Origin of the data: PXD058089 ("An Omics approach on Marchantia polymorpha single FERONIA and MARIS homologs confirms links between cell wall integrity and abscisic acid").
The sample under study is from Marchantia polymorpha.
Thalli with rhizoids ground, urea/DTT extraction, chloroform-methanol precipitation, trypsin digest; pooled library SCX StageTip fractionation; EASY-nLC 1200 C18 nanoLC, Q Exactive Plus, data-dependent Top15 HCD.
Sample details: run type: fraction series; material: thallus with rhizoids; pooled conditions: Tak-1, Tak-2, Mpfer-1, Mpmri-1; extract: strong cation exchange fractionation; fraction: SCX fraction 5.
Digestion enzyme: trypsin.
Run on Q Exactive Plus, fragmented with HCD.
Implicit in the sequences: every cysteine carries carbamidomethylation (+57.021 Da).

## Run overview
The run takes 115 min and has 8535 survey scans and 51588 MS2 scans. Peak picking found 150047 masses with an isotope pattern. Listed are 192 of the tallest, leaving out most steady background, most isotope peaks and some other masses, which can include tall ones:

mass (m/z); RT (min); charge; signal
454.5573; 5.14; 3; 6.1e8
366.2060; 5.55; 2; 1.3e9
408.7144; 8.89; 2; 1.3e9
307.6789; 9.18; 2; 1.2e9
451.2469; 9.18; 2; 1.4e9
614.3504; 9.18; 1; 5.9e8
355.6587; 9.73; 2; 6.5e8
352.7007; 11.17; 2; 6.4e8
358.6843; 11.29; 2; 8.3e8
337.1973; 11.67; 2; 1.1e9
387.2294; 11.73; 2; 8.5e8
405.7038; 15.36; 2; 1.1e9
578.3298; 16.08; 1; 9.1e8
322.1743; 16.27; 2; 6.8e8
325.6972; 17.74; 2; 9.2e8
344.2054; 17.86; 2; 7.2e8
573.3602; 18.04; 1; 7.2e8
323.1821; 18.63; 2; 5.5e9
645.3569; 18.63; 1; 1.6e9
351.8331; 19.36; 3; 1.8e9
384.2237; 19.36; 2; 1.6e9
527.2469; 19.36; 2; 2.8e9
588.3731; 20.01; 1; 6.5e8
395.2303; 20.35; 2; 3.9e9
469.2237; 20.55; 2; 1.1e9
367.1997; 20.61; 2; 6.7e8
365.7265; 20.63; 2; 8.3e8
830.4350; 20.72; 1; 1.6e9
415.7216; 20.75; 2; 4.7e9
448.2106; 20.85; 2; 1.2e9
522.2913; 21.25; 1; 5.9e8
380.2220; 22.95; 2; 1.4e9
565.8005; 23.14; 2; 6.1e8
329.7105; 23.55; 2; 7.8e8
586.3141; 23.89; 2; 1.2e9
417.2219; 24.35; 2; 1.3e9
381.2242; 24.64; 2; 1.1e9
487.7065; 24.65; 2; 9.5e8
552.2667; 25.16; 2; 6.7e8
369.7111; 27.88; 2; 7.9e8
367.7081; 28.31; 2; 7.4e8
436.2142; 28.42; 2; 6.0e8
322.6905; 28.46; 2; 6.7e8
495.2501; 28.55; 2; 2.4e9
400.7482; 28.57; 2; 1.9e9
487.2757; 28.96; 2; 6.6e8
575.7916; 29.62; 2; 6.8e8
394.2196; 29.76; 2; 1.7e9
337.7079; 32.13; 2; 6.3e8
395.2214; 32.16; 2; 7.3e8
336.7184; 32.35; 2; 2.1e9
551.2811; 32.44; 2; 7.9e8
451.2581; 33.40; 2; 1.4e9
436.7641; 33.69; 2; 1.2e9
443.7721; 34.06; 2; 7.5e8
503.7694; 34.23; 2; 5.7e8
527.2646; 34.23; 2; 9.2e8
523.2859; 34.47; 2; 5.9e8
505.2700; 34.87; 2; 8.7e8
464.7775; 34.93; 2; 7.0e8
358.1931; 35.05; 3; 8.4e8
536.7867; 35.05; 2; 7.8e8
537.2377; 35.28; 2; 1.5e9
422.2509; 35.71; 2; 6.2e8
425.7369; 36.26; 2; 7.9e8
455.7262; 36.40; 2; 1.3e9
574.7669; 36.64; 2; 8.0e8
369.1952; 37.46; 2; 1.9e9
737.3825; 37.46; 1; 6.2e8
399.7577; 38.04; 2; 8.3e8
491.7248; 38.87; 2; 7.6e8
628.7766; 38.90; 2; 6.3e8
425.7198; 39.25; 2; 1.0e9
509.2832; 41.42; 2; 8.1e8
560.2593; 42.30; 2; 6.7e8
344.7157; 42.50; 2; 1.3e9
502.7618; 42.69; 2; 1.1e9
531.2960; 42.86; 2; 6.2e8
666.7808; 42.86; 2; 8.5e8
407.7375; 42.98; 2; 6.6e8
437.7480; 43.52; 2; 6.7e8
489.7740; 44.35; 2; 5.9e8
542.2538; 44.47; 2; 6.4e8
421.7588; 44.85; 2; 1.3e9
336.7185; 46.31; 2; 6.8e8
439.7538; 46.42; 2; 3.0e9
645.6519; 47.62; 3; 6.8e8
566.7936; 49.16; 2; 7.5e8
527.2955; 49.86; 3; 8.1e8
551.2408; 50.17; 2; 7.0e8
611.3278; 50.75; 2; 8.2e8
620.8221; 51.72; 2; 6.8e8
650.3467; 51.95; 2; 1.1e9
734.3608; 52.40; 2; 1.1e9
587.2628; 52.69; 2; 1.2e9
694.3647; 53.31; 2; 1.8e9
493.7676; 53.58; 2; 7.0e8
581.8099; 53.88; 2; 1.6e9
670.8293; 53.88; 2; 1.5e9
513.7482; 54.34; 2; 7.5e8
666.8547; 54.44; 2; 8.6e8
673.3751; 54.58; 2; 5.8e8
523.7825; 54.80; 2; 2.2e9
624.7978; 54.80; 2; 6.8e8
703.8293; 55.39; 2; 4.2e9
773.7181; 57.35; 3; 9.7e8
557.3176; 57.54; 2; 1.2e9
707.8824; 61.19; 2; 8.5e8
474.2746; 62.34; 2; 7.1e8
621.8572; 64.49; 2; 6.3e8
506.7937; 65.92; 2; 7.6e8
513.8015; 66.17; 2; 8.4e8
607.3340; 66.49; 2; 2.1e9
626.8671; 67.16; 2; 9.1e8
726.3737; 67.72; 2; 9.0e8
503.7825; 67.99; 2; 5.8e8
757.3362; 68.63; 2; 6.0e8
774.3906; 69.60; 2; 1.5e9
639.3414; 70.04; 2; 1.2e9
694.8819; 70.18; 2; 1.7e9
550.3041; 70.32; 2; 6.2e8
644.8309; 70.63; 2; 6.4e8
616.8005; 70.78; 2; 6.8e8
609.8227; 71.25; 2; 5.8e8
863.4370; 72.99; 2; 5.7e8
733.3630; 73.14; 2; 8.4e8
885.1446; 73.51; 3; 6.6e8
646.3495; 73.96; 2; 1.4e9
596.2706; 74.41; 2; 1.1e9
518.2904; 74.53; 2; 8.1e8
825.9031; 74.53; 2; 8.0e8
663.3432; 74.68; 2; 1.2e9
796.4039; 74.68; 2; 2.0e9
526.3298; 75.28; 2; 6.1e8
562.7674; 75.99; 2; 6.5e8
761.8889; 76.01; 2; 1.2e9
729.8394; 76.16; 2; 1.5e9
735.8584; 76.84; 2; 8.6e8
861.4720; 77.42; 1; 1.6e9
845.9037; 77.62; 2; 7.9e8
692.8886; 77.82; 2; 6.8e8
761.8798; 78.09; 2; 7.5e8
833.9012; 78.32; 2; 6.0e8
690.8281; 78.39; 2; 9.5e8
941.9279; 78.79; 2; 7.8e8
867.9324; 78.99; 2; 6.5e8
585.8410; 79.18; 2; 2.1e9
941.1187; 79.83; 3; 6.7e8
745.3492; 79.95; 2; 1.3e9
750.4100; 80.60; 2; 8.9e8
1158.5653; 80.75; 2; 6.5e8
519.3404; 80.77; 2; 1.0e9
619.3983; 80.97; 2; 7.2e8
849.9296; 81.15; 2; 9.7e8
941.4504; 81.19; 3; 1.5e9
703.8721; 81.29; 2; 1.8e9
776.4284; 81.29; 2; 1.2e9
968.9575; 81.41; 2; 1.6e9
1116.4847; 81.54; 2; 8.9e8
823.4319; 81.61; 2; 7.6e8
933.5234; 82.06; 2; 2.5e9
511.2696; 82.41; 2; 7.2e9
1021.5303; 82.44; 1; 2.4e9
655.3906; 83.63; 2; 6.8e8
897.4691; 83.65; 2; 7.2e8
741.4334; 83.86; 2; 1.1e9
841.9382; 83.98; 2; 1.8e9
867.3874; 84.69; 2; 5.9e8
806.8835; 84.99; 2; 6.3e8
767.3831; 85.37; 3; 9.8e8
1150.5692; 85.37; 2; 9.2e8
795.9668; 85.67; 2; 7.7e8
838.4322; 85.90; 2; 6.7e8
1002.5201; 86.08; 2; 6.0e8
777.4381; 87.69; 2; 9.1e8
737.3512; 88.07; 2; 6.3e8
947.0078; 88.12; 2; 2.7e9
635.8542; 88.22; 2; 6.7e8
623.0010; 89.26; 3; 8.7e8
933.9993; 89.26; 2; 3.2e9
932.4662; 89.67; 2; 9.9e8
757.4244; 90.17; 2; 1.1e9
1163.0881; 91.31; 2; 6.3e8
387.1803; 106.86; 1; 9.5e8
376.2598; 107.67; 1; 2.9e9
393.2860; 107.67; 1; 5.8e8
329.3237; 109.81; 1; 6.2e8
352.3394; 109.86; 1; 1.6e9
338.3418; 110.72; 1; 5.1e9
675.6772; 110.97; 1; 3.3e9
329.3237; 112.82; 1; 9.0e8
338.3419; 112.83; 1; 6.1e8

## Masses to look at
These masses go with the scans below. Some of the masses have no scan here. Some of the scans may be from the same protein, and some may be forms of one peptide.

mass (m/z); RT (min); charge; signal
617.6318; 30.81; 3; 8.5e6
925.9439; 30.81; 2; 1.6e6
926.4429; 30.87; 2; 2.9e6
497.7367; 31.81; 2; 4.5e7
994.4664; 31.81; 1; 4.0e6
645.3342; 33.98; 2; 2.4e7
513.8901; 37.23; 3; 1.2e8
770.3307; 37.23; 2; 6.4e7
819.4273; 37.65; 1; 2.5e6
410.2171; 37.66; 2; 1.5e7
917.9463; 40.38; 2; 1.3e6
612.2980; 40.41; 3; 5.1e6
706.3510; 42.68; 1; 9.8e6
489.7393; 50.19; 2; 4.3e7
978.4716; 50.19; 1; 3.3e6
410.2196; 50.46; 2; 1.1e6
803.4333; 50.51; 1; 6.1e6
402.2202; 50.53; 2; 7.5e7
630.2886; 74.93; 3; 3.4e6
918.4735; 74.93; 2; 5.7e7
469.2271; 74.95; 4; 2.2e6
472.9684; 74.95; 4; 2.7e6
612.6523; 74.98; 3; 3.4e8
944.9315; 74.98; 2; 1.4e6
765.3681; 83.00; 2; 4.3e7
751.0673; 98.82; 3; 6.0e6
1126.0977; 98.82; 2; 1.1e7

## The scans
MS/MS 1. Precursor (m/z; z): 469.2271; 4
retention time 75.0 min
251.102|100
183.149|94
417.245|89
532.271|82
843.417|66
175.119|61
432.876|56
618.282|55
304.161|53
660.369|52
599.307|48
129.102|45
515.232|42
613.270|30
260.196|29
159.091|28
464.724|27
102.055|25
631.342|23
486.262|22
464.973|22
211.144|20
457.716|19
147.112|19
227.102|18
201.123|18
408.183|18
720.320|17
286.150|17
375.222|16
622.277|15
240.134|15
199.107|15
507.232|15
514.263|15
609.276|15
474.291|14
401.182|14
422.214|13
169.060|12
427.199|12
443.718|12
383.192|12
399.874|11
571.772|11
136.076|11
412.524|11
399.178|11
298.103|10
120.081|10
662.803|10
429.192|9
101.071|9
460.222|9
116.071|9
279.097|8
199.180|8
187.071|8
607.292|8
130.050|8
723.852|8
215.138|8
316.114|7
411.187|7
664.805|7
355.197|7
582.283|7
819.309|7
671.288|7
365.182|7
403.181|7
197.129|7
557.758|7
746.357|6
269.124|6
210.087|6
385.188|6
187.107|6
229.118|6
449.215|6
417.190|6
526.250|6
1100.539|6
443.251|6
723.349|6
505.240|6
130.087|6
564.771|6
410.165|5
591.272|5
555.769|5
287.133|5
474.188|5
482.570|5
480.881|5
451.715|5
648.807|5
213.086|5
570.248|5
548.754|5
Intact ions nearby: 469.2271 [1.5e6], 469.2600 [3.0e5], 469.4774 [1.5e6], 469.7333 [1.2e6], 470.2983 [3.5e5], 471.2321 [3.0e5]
Matched peaks: {"175.119": "y1 +R", "304.161": "y2 +E", "417.245": "y3 +L", "532.271": "y4 +D", "631.342": "y5 +V", "746.357": "y6 +D", "843.417": "y7 +P", "422.214": "y7^2", "486.262": "y8^2 +K", "618.282": "y10^2 +PE[+37.9469]", "412.524": "y10^3", "723.349": "y12^2 +PI", "482.570": "y12^3", "582.283": "y15^3 +GEI", "187.071": "b2 +EG", "316.114": "b3 +E", "429.192": "b4 +I", "526.250": "b5 +P", "564.771": "b10^2", "622.277": "b11^2 +D", "286.150": "y2-H2O", "287.133": "y2-NH3", "514.263": "y4-H2O", "609.276": "y10-H2O^2", "169.060": "b2-H2O", "298.103": "b3-H2O", "411.187": "b4-H2O", "507.232": "b9-H2O^2", "613.270": "b11-H2O^2", "662.803": "b12-H2O^2", "720.320": "b13-H2O^2", "102.055": "a1", "464.724": "prec-H2O^4", "464.973": "prec-NH3^4", "183.149": "internal IP-CO", "201.123": "internal DL-CO", "211.144": "internal IP", "213.086": "internal PD", "229.118": "internal DL", "723.852": "y12^2 13C"}
Peptide call: EGEIPIPEKPDVDLER with a calcium ion in place of two protons (+37.947 Da) (unlocalised), 90%
From: Water stress and hypersensitive response domain-containing protein (AXG93_4689s1100, A0A176WL85)

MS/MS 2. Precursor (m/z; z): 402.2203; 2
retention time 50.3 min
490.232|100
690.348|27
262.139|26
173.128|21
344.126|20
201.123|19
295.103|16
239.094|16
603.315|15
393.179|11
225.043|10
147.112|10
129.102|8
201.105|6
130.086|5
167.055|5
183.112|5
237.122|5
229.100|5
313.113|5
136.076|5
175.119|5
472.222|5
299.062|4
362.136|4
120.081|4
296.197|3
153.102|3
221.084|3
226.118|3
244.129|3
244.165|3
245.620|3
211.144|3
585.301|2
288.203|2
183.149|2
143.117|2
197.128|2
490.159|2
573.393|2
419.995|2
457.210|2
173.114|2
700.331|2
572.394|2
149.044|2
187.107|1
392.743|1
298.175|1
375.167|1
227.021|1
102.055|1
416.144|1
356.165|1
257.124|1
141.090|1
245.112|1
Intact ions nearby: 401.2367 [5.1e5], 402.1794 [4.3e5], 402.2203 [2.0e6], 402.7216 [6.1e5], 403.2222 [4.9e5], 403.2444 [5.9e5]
Matched peaks: {"147.112": "y1 +K", "262.139": "y2 +D", "393.179": "y3 +M", "490.232": "y4 +P", "245.620": "y4^2", "603.315": "y5 +I", "690.348": "y6 +S", "201.123": "b2 +IS", "129.102": "y1-H2O", "130.086": "y1-NH3", "244.129": "y2-H2O", "245.112": "y2-NH3", "375.167": "y3-H2O", "472.222": "y4-H2O", "585.301": "y5-H2O", "183.112": "b2-H2O", "296.197": "b3-H2O", "173.128": "a2", "183.149": "internal IP-CO", "201.105": "internal PM-CO", "211.144": "internal IP", "229.100": "internal PM", "298.175": "internal SIP", "344.126": "internal PMD", "457.210": "internal IPMD"}
Peptide call: ISIPMDK, 99%
From: Water stress and hypersensitive response domain-containing protein (AXG93_4689s1100, A0A176WL85)

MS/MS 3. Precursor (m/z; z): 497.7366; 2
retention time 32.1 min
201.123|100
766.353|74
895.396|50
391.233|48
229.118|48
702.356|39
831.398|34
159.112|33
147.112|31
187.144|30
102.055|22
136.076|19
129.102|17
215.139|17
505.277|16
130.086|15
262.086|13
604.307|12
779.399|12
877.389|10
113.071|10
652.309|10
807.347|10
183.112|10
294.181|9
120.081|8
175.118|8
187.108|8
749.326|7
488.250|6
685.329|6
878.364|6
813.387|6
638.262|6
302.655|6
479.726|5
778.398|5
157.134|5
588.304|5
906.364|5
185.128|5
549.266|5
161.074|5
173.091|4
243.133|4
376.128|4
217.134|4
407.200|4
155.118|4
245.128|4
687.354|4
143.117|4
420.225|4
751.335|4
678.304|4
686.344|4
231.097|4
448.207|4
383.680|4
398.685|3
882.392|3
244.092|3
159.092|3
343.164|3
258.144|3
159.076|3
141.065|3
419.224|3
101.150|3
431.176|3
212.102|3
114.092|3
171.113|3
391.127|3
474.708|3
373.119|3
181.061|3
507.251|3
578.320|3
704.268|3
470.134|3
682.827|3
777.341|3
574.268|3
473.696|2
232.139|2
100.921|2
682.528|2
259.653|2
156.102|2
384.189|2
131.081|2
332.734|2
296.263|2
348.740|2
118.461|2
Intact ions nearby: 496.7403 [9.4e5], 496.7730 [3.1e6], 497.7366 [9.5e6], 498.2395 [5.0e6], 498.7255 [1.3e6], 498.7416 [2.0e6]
Matched peaks: {"147.112": "y1 +K", "294.181": "y2 +F", "391.233": "y3 +P", "505.277": "y4 +N", "652.309": "y5 +M[+15.9949]", "766.353": "y6 +N", "383.680": "y6^2", "895.396": "y7 +E", "448.207": "y7^2", "229.118": "b2 +VE", "343.164": "b3 +N", "129.102": "y1-H2O", "130.086": "y1-NH3", "488.250": "y4-NH3", "702.356": "y6-CH4SO", "749.326": "y6-NH3", "831.398": "y7-CH4SO", "877.389": "y7-H2O", "878.364": "y7-NH3", "201.123": "a2", "212.102": "internal NP", "217.134": "internal PF-CO", "244.092": "internal EN", "245.128": "internal PF", "262.086": "internal NM[+15.9949]", "373.119": "internal ENM[+15.9949]-H2O", "376.128": "internal NM[+15.9949]N", "391.127": "internal ENM[+15.9949]", "102.055": "E immonium", "120.081": "F immonium"}
Peptide call: VENM[+15.9949]NPFK, 99%
From: Water stress and hypersensitive response domain-containing protein (AXG93_4689s1100, A0A176WL85)

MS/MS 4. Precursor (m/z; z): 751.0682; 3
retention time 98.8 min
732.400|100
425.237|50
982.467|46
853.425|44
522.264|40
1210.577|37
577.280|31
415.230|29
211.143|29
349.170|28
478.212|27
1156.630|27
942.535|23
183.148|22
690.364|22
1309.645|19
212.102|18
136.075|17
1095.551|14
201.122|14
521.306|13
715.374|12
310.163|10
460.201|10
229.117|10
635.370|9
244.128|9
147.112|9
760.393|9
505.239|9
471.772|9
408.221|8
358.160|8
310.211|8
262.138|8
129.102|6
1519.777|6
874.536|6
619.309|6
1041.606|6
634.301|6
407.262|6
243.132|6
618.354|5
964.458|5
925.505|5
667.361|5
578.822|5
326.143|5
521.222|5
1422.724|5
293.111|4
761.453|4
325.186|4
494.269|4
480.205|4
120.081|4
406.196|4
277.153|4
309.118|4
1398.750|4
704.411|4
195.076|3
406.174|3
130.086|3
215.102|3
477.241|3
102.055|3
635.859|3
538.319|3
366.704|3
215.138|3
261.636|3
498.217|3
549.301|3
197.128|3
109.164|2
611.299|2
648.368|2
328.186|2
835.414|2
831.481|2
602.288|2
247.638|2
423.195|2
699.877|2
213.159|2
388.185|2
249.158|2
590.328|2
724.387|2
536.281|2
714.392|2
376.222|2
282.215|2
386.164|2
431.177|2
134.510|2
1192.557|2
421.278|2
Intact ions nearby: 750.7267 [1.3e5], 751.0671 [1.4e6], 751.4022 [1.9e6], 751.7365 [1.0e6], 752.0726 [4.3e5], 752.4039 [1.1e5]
Matched peaks: {"147.112": "y1 +K", "262.138": "y2 +D", "349.170": "y3 +S", "478.212": "y4 +E", "577.280": "y5 +V", "690.364": "y6 +L", "853.425": "y7 +Y", "982.467": "y8 +E", "1095.551": "y9 +I", "1210.577": "y10 +D", "1309.645": "y11 +V", "1422.724": "y12 +L", "1519.777": "y13 +P", "760.393": "y13^2", "212.102": "b2 +NP", "326.143": "b3 +N", "423.195": "b4 +P", "522.264": "b5 +V", "732.400": "b7 +PI", "942.535": "b9 +PL", "1041.606": "b10 +V", "1156.630": "b11 +D", "1398.750": "b13 +IE", "129.102": "y1-H2O", "130.086": "y1-NH3", "244.128": "y2-H2O", "460.201": "y4-H2O", "835.414": "y7-H2O", "964.458": "y8-H2O", "1192.557": "y10-H2O", "195.076": "b2-NH3", "309.118": "b3-NH3", "406.174": "b4-NH3", "505.239": "b5-NH3", "602.288": "b6-NH3", "714.392": "b7-H2O", "715.374": "b7-NH3", "925.505": "b9-NH3", "494.269": "a5", "183.148": "internal PI-CO", "197.128": "internal PV", "201.122": "internal DI-CO", "211.143": "internal PI", "213.159": "internal LV", "215.102": "internal VD", "215.138": "internal IE-CO", "229.117": "internal DI", "243.132": "internal IE", "249.158": "internal YL-CO", "277.153": "internal YL", "293.111": "internal EY", "310.211": "internal VPI", "328.186": "internal LVD", "358.160": "internal DIE", "376.222": "internal YLV", "388.185": "internal IEY-H2O", "406.196": "internal IEY", "407.262": "internal PVPI", "408.221": "internal PNPV", "421.278": "internal PIPL", "425.237": "internal PLVD", "431.177": "internal VESD", "521.222": "internal DIEY", "538.319": "internal PLVDI", "618.354": "internal PNPVPI", "635.370": "internal PIPLVD", "667.361": "internal PLVDIE", "102.055": "E immonium", "136.075": "Y immonium"}
Peptide call: NPNPVPIPLVDIEYLVESDK, 85%; alternatively PNNPVPIPLVDIEYLVESDK, 10%
The peaks leave doubt about the order of one residue pair.
From: Water stress and hypersensitive response domain-containing protein (AXG93_4689s1100, A0A176WL85)

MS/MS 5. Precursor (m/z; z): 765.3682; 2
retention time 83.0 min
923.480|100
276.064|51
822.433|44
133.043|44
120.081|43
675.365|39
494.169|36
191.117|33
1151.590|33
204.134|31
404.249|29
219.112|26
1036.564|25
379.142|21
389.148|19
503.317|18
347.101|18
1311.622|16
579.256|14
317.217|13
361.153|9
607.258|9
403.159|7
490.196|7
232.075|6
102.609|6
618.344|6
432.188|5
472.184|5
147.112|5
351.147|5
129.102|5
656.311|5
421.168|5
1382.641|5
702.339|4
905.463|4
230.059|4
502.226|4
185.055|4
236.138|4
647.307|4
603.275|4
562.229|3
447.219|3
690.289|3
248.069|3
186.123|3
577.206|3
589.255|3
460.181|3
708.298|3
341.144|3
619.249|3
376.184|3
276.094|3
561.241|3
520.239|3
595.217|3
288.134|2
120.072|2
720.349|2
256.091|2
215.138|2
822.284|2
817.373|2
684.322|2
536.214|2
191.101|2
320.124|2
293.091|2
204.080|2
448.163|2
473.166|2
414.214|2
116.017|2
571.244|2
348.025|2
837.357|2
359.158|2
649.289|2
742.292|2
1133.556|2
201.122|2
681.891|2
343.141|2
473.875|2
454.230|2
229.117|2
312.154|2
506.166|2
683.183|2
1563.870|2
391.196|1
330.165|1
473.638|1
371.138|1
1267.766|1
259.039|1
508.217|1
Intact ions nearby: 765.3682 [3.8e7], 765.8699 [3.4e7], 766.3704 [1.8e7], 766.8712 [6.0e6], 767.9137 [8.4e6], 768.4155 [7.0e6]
Matched peaks: {"147.112": "y1 +K", "204.134": "y2 +G", "317.217": "y3 +I", "404.249": "y4 +S", "503.317": "y5 +V", "618.344": "y6 +D", "675.365": "y7 +G", "822.433": "y8 +F", "923.480": "y9 +T", "1036.564": "y10 +I", "1151.590": "y11 +D", "1311.622": "y12 +C", "656.311": "y12^2", "219.112": "b2 +FA", "379.142": "b3 +C", "494.169": "b4 +D", "607.258": "b5 +I", "708.298": "b6 +T", "129.102": "y1-H2O", "186.123": "y2-H2O", "905.463": "y9-H2O", "647.307": "y12-H2O^2", "690.289": "b6-H2O", "837.357": "b7-H2O", "191.117": "a2", "351.147": "a3", "579.256": "a5", "201.122": "internal SI", "204.080": "internal AC-CO", "215.138": "internal IT", "229.117": "internal DI", "232.075": "internal AC", "248.069": "internal CD-CO", "276.064": "internal CD", "312.154": "internal DIT-H2O", "320.124": "internal FGD", "330.165": "internal DIT", "347.101": "internal ACD", "359.158": "internal GDVS", "389.148": "internal CDI", "421.168": "internal TFGD", "460.181": "internal ACDI", "490.196": "internal CDIT", "120.081": "F immonium", "133.043": "C(cam) immonium"}
Peptide call: FACDITFGDVSIGK, 99%
From: Water stress and hypersensitive response domain-containing protein (AXG93_4689s1100, A0A176WL85)

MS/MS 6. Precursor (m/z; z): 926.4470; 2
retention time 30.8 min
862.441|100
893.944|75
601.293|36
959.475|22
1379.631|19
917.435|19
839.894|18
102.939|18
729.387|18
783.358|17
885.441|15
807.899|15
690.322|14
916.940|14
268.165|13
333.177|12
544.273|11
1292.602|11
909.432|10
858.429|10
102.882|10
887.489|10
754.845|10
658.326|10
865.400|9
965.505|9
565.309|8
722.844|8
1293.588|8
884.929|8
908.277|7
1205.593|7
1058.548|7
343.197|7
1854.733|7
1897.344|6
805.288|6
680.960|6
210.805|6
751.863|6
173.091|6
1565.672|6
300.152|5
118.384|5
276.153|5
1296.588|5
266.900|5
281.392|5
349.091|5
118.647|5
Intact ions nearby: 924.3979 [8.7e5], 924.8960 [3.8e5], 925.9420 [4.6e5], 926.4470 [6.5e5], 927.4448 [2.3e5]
Matched peaks: {"276.153": "y2 +EK", "333.177": "y3 +G", "544.273": "y5 +PN", "601.293": "y6 +G", "729.387": "y7 +K", "858.429": "y8 +E", "959.475": "y9 +T", "1058.548": "y10 +V", "1205.593": "y11 +M[+15.9949]", "1292.602": "y12 +S", "1379.631": "y13 +S", "690.322": "y13^2", "754.845": "y14^2 +E", "783.358": "y15^2 +G", "839.894": "y16^2 +L", "173.091": "b2 +AT", "343.197": "b4 +LG", "658.326": "y13-CH4SO^2", "722.844": "y14-CH4SO^2", "807.899": "y16-CH4SO^2", "268.165": "b3-H2O", "893.944": "prec-CH4SO^2", "916.940": "prec-H2O^2", "917.435": "prec-NH3^2", "300.152": "internal LGE"}
Peptide call: ATLGESSM[+15.9949]VTEKGPNGEK selected as M+1, 99%
From: Water stress and hypersensitive response domain-containing protein (AXG93_4689s1100, A0A176WL85)

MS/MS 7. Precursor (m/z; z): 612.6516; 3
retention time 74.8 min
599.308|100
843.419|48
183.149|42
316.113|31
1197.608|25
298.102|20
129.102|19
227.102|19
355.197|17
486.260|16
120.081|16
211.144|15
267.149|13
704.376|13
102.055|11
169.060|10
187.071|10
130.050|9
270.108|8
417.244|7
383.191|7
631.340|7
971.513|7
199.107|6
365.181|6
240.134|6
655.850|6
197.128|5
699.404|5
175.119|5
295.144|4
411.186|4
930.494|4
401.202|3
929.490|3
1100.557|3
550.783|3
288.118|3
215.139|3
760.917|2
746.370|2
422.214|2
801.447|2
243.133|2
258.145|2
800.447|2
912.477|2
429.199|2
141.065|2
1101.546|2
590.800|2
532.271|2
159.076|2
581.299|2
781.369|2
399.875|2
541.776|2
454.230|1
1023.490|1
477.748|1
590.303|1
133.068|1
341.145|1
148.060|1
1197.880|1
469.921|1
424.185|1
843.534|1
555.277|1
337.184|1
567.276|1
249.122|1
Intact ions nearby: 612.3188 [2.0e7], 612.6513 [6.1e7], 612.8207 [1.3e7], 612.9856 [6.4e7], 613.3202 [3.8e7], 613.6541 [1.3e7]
Relative to scan 1, the neutral mass is about 37.95 Da lighter. Shared peaks include scan 1's y1, y3, y4, y5, y6, y7, y7^2 and y8^2. Moved by the same mass, divided by the ion's charge: that scan's y10^2 to 599.308, y12^2 to 704.376.
Matched peaks: {"175.119": "y1 +R", "417.244": "y3 +LE", "532.271": "y4 +D", "631.340": "y5 +V", "746.370": "y6 +D", "843.419": "y7 +P", "422.214": "y7^2", "971.513": "y8 +K", "486.260": "y8^2", "1100.557": "y9 +E", "550.783": "y9^2", "1197.608": "y10 +P", "599.308": "y10^2", "655.850": "y11^2 +I", "704.376": "y12^2 +P", "760.917": "y13^2 +I", "187.071": "b2 +EG", "316.113": "b3 +E", "429.199": "b4 +I", "477.748": "y8-NH3^2", "541.776": "y9-H2O^2", "590.303": "y10-H2O^2", "590.800": "y10-NH3^2", "169.060": "b2-H2O", "298.102": "b3-H2O", "411.186": "b4-H2O", "102.055": "a1", "159.076": "a2", "288.118": "a3", "401.202": "a4", "183.149": "internal IP-CO", "199.107": "internal PE-CO", "211.144": "internal IP", "215.139": "internal EI-CO", "227.102": "internal PE", "240.134": "internal EK-H2O", "243.133": "internal EI", "258.145": "internal EK", "337.184": "internal PEK-H2O", "355.197": "internal PEK", "567.276": "internal PEKPD"}
Peptide call: EGEIPIPEKPDVDLER, 99%
From: Water stress and hypersensitive response domain-containing protein (AXG93_4689s1100, A0A176WL85)

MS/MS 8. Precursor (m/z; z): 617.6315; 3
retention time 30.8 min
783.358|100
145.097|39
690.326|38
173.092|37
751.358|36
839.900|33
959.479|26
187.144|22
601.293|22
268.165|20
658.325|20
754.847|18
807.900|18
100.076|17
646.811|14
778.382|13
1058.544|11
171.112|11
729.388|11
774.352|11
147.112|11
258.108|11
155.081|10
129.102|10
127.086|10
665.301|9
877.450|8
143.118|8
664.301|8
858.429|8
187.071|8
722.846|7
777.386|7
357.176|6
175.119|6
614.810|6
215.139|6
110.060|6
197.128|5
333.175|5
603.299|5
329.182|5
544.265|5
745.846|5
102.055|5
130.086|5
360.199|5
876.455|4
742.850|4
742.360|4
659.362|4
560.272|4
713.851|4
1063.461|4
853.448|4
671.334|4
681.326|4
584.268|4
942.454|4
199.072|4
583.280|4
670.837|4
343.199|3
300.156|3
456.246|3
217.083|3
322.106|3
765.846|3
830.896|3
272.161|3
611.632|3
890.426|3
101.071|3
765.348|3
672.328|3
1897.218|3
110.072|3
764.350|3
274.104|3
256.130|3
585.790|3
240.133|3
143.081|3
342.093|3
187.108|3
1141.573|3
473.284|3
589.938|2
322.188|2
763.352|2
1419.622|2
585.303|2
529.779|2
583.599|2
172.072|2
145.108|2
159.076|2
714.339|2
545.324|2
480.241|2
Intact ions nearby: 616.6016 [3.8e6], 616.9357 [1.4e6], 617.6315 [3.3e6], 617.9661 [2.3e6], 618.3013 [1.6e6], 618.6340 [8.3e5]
Matched peaks: {"147.112": "y1 +K", "333.175": "y3 +GE", "601.293": "y6 +GPN", "729.388": "y7 +K", "858.429": "y8 +E", "959.479": "y9 +T", "480.241": "y9^2", "1058.544": "y10 +V", "529.779": "y10^2", "603.299": "y11^2 +M[+15.9949]", "646.811": "y12^2 +S", "690.326": "y13^2 +S", "754.847": "y14^2 +E", "783.358": "y15^2 +G", "839.900": "y16^2 +L", "560.272": "y16^3", "890.426": "y17^2 +T", "173.092": "b2 +AT", "343.199": "b4 +LG", "129.102": "y1-H2O", "130.086": "y1-NH3", "583.280": "y6-H2O", "584.268": "y6-NH3", "942.454": "y9-NH3", "614.810": "y12-CH4SO^2", "658.325": "y13-CH4SO^2", "681.326": "y13-H2O^2", "722.846": "y14-CH4SO^2", "745.846": "y14-H2O^2", "751.358": "y15-CH4SO^2", "774.352": "y15-H2O^2", "807.900": "y16-CH4SO^2", "830.896": "y16-H2O^2", "155.081": "b2-H2O", "268.165": "b3-H2O", "145.097": "a2", "611.632": "prec-H2O^3", "143.118": "internal LG-CO", "159.076": "internal GE-CO", "171.112": "internal LG", "172.072": "internal NG", "187.071": "internal GE", "187.144": "internal TL-CO", "197.128": "internal TL-H2O", "199.072": "internal ES-H2O", "215.139": "internal TL", "217.083": "internal ES", "272.161": "internal TLG", "274.104": "internal GES", "300.156": "internal LGE", "322.106": "internal SSM[+15.9949]", "102.055": "E immonium"}
Peptide call: ATLGESSM[+15.9949]VTEKGPNGEK, 99%
From: Water stress and hypersensitive response domain-containing protein (AXG93_4689s1100, A0A176WL85)

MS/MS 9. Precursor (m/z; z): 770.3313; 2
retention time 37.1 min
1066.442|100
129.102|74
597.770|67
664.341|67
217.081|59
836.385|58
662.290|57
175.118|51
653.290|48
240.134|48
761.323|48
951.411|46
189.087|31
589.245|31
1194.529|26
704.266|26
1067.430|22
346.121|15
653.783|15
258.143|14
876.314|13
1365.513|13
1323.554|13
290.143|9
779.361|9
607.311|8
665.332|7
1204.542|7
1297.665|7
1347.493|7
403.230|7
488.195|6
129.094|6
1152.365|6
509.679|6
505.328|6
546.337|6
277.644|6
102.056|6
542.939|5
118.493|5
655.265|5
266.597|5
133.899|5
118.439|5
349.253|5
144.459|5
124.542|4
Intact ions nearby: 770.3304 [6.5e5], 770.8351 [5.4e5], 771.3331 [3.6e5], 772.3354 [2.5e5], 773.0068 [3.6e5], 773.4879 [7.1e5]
Matched peaks: {"175.118": "y1 +R", "290.143": "y2 +D", "403.230": "y3 +L", "607.311": "y5 +GF", "664.341": "y6 +G", "779.361": "y7 +D", "836.385": "y8 +G", "951.411": "y9 +D", "1066.442": "y10 +D", "1194.529": "y11 +K", "597.770": "y11^2", "1323.554": "y12 +E", "662.290": "y12^2", "217.081": "b2 +SE", "346.121": "b3 +E", "589.245": "b5 +KD", "704.266": "b6 +D", "876.314": "b8 +GD", "1365.513": "b13", "653.290": "y12-H2O^2", "653.783": "y12-NH3^2", "189.087": "a2", "761.323": "prec-H2O^2", "240.134": "internal EK-H2O", "258.143": "internal EK", "488.195": "internal EKDD", "102.056": "E immonium"}
Peptide call: SEEKDDGDGGFLDR, 99%
From: Water stress and hypersensitive response domain-containing protein (AXG93_4689s1100, A0A176WL85)

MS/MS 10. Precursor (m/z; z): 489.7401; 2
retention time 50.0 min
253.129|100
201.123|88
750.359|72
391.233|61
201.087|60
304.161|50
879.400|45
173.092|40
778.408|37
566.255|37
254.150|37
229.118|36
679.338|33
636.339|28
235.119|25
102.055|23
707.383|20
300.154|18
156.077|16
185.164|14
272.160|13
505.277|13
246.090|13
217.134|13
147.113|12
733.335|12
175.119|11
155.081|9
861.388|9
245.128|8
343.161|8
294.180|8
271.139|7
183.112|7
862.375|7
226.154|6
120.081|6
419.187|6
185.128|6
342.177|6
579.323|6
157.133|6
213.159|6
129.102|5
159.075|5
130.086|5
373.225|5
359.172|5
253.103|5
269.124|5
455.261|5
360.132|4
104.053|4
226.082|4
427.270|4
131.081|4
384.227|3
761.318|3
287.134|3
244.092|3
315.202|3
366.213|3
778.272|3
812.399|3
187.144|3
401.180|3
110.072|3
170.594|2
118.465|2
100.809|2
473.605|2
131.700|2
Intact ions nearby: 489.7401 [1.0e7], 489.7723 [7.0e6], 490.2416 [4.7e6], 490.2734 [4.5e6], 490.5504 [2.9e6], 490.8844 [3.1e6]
Against scan 3, the neutral mass is about 15.99 Da lighter. Shared peaks include that scan's b2, b3, y1, y2, y3 and y4. Moved by the same mass: scan 3's y6 to 750.359, y7 to 879.400.
Matched peaks: {"147.113": "y1 +K", "294.180": "y2 +F", "391.233": "y3 +P", "505.277": "y4 +N", "750.359": "y6 +NM", "879.400": "y7 +E", "229.118": "b2 +VE", "343.161": "b3 +N", "129.102": "y1-H2O", "130.086": "y1-NH3", "373.225": "y3-H2O", "733.335": "y6-NH3", "861.388": "y7-H2O", "862.375": "y7-NH3", "201.123": "a2", "359.172": "internal NPF", "360.132": "internal NMN", "102.055": "E immonium", "104.053": "M immonium", "120.081": "F immonium"}
Peptide call: VENMNPFK, 99%
From: Water stress and hypersensitive response domain-containing protein (AXG93_4689s1100, A0A176WL85)

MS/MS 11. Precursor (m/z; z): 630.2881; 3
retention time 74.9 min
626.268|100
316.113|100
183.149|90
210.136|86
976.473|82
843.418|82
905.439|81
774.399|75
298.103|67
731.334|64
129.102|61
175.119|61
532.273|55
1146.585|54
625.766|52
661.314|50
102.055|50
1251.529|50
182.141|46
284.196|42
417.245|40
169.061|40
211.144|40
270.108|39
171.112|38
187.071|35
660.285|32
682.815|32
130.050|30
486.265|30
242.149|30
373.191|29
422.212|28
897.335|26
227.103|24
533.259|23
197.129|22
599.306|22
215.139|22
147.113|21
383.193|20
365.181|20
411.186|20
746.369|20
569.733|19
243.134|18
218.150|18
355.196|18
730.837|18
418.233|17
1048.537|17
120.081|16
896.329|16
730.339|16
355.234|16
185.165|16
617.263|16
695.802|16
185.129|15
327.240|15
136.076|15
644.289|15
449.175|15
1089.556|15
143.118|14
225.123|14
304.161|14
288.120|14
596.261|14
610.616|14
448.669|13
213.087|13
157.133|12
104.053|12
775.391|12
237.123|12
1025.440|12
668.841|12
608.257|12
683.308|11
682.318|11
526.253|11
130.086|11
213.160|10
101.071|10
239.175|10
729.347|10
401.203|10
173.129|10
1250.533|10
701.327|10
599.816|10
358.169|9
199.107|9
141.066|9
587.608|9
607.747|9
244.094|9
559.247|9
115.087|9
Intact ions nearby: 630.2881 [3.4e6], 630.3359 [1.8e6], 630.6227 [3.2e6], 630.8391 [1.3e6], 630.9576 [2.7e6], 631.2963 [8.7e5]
Relative to scan 7, the neutral mass is about 52.91 Da heavier. The peaks in common include scan 7's b3, y1, y3, y4, y6, y7, y7^2 and y8^2. Shifted by that mass, divided by the ion's charge: that scan's y10 to 1250.533, y10^2 to 625.766, y12^2 to 730.837.
Matched peaks: {"175.119": "y1 +R", "304.161": "y2 +E", "417.245": "y3 +L", "532.273": "y4 +D", "746.369": "y6 +DV", "843.418": "y7 +P", "422.212": "y7^2", "486.265": "y8^2 +K", "1250.533": "y10 +PE[+52.9115]", "625.766": "y10^2", "730.837": "y12^2 +PI", "187.071": "b2 +EG", "316.113": "b3 +E", "526.253": "b5 +IP", "729.347": "y6-NH3", "169.061": "b2-H2O", "298.103": "b3-H2O", "411.186": "b4-H2O", "102.055": "a1", "288.120": "a3"}
Peptide call: EGEIPIPEKPDVDLER with an iron(III) ion in place of three protons (+52.911 Da) (unlocalised), 90%
From: Water stress and hypersensitive response domain-containing protein (AXG93_4689s1100, A0A176WL85)

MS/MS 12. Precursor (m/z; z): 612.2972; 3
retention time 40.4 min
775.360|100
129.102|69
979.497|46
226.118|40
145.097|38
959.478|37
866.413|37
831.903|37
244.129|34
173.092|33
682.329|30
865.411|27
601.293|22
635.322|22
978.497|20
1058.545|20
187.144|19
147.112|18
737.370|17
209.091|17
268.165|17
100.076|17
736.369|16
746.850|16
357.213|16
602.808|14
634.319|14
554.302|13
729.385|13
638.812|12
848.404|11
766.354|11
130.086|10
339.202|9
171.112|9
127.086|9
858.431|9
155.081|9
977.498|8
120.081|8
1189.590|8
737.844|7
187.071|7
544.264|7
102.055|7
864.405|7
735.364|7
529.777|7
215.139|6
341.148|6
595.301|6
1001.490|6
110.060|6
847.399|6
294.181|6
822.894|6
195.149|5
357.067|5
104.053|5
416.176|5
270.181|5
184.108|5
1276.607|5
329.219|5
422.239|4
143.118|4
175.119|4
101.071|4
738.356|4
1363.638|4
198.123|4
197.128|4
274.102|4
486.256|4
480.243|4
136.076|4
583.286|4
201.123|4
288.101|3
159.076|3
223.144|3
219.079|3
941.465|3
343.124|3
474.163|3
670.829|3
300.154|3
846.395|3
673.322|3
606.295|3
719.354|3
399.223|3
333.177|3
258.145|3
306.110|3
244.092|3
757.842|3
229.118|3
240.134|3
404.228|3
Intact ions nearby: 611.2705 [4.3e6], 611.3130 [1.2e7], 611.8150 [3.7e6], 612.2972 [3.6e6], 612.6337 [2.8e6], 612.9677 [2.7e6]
Compared with scan 8, the neutral mass is about 16.00 Da lighter. Shared peaks include scan 8's y3, y6, y7, y8, y9, y9^2, y10 and y10^2. Shifted by that mass, divided by the ion's charge: scan 8's y11^2 to 595.301, y12^2 to 638.812, y13^2 to 682.329, y14^2 to 746.850, y15^2 to 775.360.
Matched peaks: {"147.112": "y1 +K", "333.177": "y3 +GE", "601.293": "y6 +GPN", "729.385": "y7 +K", "858.431": "y8 +E", "959.478": "y9 +T", "480.243": "y9^2", "1058.545": "y10 +V", "529.777": "y10^2", "1189.590": "y11 +M", "595.301": "y11^2", "1276.607": "y12 +S", "638.812": "y12^2", "1363.638": "y13 +S", "682.329": "y13^2", "746.850": "y14^2 +E", "775.360": "y15^2 +G", "831.903": "y16^2 +L", "173.092": "b2 +AT", "129.102": "y1-H2O", "130.086": "y1-NH3", "258.145": "y2-H2O", "583.286": "y6-H2O", "941.465": "y9-H2O", "673.322": "y13-H2O^2", "737.844": "y14-H2O^2", "766.354": "y15-H2O^2", "822.894": "y16-H2O^2", "155.081": "b2-H2O", "268.165": "b3-H2O", "145.097": "a2", "606.295": "prec-H2O^3", "143.118": "internal LG-CO", "159.076": "internal GE-CO", "171.112": "internal LG", "187.071": "internal GE", "187.144": "internal TL-CO", "197.128": "internal TL-H2O", "201.123": "internal VT", "215.139": "internal TL", "219.079": "internal SM", "274.102": "internal GES", "288.101": "internal SSM-H2O", "300.154": "internal LGE", "306.110": "internal SSM", "102.055": "E immonium", "104.053": "M immonium"}
Peptide call: ATLGESSMVTEKGPNGEK, 99%
From: Water stress and hypersensitive response domain-containing protein (AXG93_4689s1100, A0A176WL85)
Apparently also in the isolation window: DKIETPDQFK (2+), giving b2 244.129, y2 294.181, b3 357.213, y3 422.239, b4 486.256, y5 634.319, y6 735.364, y7 864.405, y8 977.498

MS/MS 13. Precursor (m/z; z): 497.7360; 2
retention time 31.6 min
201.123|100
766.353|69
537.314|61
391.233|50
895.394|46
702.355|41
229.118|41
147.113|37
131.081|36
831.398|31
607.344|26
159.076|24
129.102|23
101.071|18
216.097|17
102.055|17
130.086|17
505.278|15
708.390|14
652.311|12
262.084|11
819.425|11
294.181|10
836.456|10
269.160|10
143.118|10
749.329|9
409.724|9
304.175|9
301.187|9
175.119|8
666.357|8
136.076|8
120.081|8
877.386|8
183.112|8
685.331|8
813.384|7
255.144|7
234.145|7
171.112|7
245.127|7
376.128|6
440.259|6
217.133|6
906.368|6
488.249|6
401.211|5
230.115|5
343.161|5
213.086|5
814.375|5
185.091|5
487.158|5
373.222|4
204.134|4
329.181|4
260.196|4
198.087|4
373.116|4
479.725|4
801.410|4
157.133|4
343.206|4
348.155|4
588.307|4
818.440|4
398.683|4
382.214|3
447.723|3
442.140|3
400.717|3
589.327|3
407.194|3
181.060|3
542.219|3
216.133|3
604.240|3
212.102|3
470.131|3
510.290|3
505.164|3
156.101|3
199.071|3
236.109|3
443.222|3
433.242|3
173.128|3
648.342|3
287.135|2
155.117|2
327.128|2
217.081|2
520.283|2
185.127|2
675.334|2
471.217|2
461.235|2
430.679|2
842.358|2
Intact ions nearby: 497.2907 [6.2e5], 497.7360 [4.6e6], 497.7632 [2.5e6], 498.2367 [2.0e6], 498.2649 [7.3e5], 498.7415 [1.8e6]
The same precursor as scan 3. Shared peaks include scan 3's b3, y1, y2, y3, y4, y5, y6 and y7.
Matched peaks: {"147.113": "y1 +K", "294.181": "y2 +F", "391.233": "y3 +P", "505.278": "y4 +N", "652.311": "y5 +M[+15.9949]", "766.353": "y6 +N", "895.394": "y7 +E", "229.118": "b2 +VE", "343.161": "b3 +N", "604.240": "b5 +M[+15.9949]N", "129.102": "y1-H2O", "130.086": "y1-NH3", "373.222": "y3-H2O", "488.249": "y4-NH3", "702.355": "y6-CH4SO", "749.329": "y6-NH3", "831.398": "y7-CH4SO", "877.386": "y7-H2O", "201.123": "a2", "376.128": "internal NM[+15.9949]N", "102.055": "E immonium", "120.081": "F immonium"}
Peptide call: VENM[+15.9949]NPFK, 99%
From: Water stress and hypersensitive response domain-containing protein (AXG93_4689s1100, A0A176WL85)

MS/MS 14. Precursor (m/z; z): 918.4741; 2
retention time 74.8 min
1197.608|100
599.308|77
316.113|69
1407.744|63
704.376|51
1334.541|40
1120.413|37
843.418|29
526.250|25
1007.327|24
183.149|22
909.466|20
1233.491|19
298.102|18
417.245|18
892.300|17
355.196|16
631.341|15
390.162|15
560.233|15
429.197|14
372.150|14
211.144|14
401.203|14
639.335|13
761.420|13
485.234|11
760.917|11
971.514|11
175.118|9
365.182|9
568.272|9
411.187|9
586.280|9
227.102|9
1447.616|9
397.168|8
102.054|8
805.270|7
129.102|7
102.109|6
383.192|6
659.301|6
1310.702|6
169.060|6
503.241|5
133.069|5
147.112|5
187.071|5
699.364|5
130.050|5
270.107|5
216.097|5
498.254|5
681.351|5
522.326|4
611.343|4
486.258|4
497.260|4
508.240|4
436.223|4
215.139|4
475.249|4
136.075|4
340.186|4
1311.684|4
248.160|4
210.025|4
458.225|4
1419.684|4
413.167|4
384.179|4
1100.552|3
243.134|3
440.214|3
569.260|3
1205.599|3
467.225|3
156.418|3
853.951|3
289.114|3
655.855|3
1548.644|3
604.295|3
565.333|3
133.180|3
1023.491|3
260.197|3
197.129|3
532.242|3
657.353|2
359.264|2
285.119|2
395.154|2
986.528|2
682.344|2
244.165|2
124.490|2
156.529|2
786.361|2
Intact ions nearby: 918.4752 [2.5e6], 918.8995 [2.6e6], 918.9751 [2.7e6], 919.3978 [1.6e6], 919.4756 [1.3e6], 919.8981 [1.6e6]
The same neutral mass as scan 7, in a different charge state and at about the same time. Shared peaks include that scan's y8, y8^2, y9, y10, y10^2, y11^2, y12^2 and y13^2.
Matched peaks: {"175.118": "y1 +R", "417.245": "y3 +LE", "631.341": "y5 +VD", "843.418": "y7 +PD", "971.514": "y8 +K", "486.258": "y8^2", "1100.552": "y9 +E", "1197.608": "y10 +P", "599.308": "y10^2", "1310.702": "y11 +I", "655.855": "y11^2", "1407.744": "y12 +P", "704.376": "y12^2", "760.917": "y13^2 +I", "853.951": "y15^2 +GE", "187.071": "b2 +EG", "316.113": "b3 +E", "429.197": "b4 +I", "526.250": "b5 +P", "639.335": "b6 +I", "497.260": "b9^2 +PEK", "1205.599": "b11 +PD", "1419.684": "b13 +VD", "169.060": "b2-H2O", "298.102": "b3-H2O", "411.187": "b4-H2O", "508.240": "b5-H2O", "102.054": "a1", "401.203": "a4", "498.254": "a5", "909.466": "prec-H2O^2", "183.149": "internal IP-CO", "211.144": "internal IP", "215.139": "internal EI-CO", "227.102": "internal PE", "243.134": "internal EI", "340.186": "internal EIP", "355.196": "internal PEK", "565.333": "internal PIPEK", "761.420": "y13^2 13C"}
Peptide call: EGEIPIPEKPDVDLER, 99%
From: Water stress and hypersensitive response domain-containing protein (AXG93_4689s1100, A0A176WL85)

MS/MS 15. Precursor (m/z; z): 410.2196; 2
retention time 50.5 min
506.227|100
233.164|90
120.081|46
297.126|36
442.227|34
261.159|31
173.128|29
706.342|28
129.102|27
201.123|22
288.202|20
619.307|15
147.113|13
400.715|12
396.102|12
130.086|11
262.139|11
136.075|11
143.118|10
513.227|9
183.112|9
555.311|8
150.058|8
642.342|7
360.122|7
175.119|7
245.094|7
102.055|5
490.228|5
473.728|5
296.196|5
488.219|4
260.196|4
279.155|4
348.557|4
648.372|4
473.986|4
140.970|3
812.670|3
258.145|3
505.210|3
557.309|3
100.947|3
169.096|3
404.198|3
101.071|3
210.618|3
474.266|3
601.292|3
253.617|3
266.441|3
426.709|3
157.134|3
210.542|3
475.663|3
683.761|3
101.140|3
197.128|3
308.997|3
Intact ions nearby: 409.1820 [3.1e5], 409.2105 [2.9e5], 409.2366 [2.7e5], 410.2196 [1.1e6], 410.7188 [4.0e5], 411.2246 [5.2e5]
Against scan 2, this peptide measures about 16.00 Da heavier. The peaks in common include that scan's b2, y1 and y2. Moved by the same mass, divided by the ion's charge: that scan's y4 to 506.227, y4^2 to 253.617, y5 to 619.307, y6 to 706.342.
Matched peaks: {"147.113": "y1 +K", "262.139": "y2 +D", "506.227": "y4 +PM[+15.9949]", "253.617": "y4^2", "619.307": "y5 +I", "706.342": "y6 +S", "201.123": "b2 +IS", "129.102": "y1-H2O", "130.086": "y1-NH3", "442.227": "y4-CH4SO", "488.219": "y4-H2O", "555.311": "y5-CH4SO", "642.342": "y6-CH4SO", "183.112": "b2-H2O", "296.196": "b3-H2O", "173.128": "a2", "360.122": "internal PM[+15.9949]D"}
Peptide call: ISIPM[+15.9949]DK, 98%
From: Water stress and hypersensitive response domain-containing protein (AXG93_4689s1100, A0A176WL85)

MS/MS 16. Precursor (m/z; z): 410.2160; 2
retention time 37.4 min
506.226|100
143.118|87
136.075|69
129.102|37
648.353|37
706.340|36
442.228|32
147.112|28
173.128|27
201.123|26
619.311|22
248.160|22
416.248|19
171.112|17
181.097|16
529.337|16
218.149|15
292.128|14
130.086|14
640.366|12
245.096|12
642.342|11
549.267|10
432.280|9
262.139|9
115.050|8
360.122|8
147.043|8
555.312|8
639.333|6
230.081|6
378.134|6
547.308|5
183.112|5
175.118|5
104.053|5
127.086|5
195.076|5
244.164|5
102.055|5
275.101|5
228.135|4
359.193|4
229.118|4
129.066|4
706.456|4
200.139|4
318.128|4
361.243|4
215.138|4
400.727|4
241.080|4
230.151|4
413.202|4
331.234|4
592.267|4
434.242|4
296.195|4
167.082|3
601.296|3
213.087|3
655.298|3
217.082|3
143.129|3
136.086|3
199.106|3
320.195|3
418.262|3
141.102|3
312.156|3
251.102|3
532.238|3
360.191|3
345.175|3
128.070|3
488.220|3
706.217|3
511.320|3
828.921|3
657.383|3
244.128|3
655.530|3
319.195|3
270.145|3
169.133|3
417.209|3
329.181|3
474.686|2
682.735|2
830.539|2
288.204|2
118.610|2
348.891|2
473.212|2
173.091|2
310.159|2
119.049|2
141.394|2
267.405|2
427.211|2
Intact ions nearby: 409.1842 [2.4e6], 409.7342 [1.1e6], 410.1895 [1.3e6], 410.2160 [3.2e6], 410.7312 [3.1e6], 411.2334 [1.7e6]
The same precursor as scan 15, but 13 min earlier. Shared peaks include that scan's b2, y1, y2, y4, y5 and y6.
Matched peaks: {"147.112": "y1 +K", "262.139": "y2 +D", "506.226": "y4 +PM[+15.9949]", "619.311": "y5 +I", "310.159": "y5^2", "706.340": "y6 +S", "201.123": "b2 +IS", "129.102": "y1-H2O", "130.086": "y1-NH3", "244.128": "y2-H2O", "345.175": "y3-CH4SO", "442.228": "y4-CH4SO", "488.220": "y4-H2O", "555.312": "y5-CH4SO", "601.296": "y5-H2O", "642.342": "y6-CH4SO", "183.112": "b2-H2O", "296.195": "b3-H2O", "173.128": "a2", "360.122": "internal PM[+15.9949]D", "104.053": "M immonium"}
Peptide call: ISIPM[+15.9949]DK, 95%
From: Water stress and hypersensitive response domain-containing protein (AXG93_4689s1100, A0A176WL85)

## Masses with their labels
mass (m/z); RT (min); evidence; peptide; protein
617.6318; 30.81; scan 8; ATLGESSM[+15.9949]VTEKGPNGEK; Water stress and hypersensitive response domain-containing protein (A0A176WL85)
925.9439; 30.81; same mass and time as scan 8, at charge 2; ATLGESSM[+15.9949]VTEKGPNGEK; Water stress and hypersensitive response domain-containing protein (A0A176WL85)
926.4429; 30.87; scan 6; ATLGESSM[+15.9949]VTEKGPNGEK selected as M+1; Water stress and hypersensitive response domain-containing protein (A0A176WL85)
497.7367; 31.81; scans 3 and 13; VENM[+15.9949]NPFK; Water stress and hypersensitive response domain-containing protein (A0A176WL85)
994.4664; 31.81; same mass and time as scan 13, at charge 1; VENM[+15.9949]NPFK; Water stress and hypersensitive response domain-containing protein (A0A176WL85)
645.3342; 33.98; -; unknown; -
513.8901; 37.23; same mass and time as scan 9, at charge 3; SEEKDDGDGGFLDR; Water stress and hypersensitive response domain-containing protein (A0A176WL85)
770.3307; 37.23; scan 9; SEEKDDGDGGFLDR; Water stress and hypersensitive response domain-containing protein (A0A176WL85)
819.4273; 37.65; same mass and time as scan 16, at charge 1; ISIPM[+15.9949]DK; Water stress and hypersensitive response domain-containing protein (A0A176WL85)
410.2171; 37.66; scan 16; ISIPM[+15.9949]DK; Water stress and hypersensitive response domain-containing protein (A0A176WL85)
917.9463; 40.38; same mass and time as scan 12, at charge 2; ATLGESSMVTEKGPNGEK; Water stress and hypersensitive response domain-containing protein (A0A176WL85)
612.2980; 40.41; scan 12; ATLGESSMVTEKGPNGEK; Water stress and hypersensitive response domain-containing protein (A0A176WL85)
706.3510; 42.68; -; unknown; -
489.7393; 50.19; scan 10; VENMNPFK; Water stress and hypersensitive response domain-containing protein (A0A176WL85)
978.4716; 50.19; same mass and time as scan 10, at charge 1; VENMNPFK; Water stress and hypersensitive response domain-containing protein (A0A176WL85)
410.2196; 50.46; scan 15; ISIPM[+15.9949]DK; Water stress and hypersensitive response domain-containing protein (A0A176WL85)
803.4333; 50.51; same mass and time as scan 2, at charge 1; ISIPMDK; Water stress and hypersensitive response domain-containing protein (A0A176WL85)
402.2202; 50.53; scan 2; ISIPMDK; Water stress and hypersensitive response domain-containing protein (A0A176WL85)
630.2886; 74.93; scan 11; EGEIPIPEKPDVDLER with an iron(III) ion in place of three protons (+52.911 Da); the site is not settled; Water stress and hypersensitive response domain-containing protein (A0A176WL85)
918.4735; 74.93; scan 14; EGEIPIPEKPDVDLER; Water stress and hypersensitive response domain-containing protein (A0A176WL85)
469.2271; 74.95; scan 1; EGEIPIPEKPDVDLER and a calcium ion in place of two protons (+37.947 Da), position not fixed by the fragments; Water stress and hypersensitive response domain-containing protein (A0A176WL85)
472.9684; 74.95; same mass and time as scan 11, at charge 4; EGEIPIPEKPDVDLER with an iron(III) ion in place of three protons (+52.911 Da); the site is not settled; Water stress and hypersensitive response domain-containing protein (A0A176WL85)
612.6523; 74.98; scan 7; EGEIPIPEKPDVDLER; Water stress and hypersensitive response domain-containing protein (A0A176WL85)
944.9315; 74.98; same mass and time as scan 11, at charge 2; EGEIPIPEKPDVDLER with an iron(III) ion in place of three protons (+52.911 Da); the site is not settled; Water stress and hypersensitive response domain-containing protein (A0A176WL85)
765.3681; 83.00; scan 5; FACDITFGDVSIGK; Water stress and hypersensitive response domain-containing protein (A0A176WL85)
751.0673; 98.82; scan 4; NPNPVPIPLVDIEYLVESDK; Water stress and hypersensitive response domain-containing protein (A0A176WL85)
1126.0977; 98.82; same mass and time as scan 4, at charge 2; NPNPVPIPLVDIEYLVESDK; Water stress and hypersensitive response domain-containing protein (A0A176WL85)

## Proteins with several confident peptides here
- Scans 1, 2, 3, 4, 5, 6, 7, 8, 9, 10, 11, 12, 13, 14, 15 and 16: 7 peptides of Water stress and hypersensitive response domain-containing protein (AXG93_4689s1100, A0A176WL85). These scans cover residues 14-27, 75-94, 158-180, 199-206 and 212-243 of its 340 residues.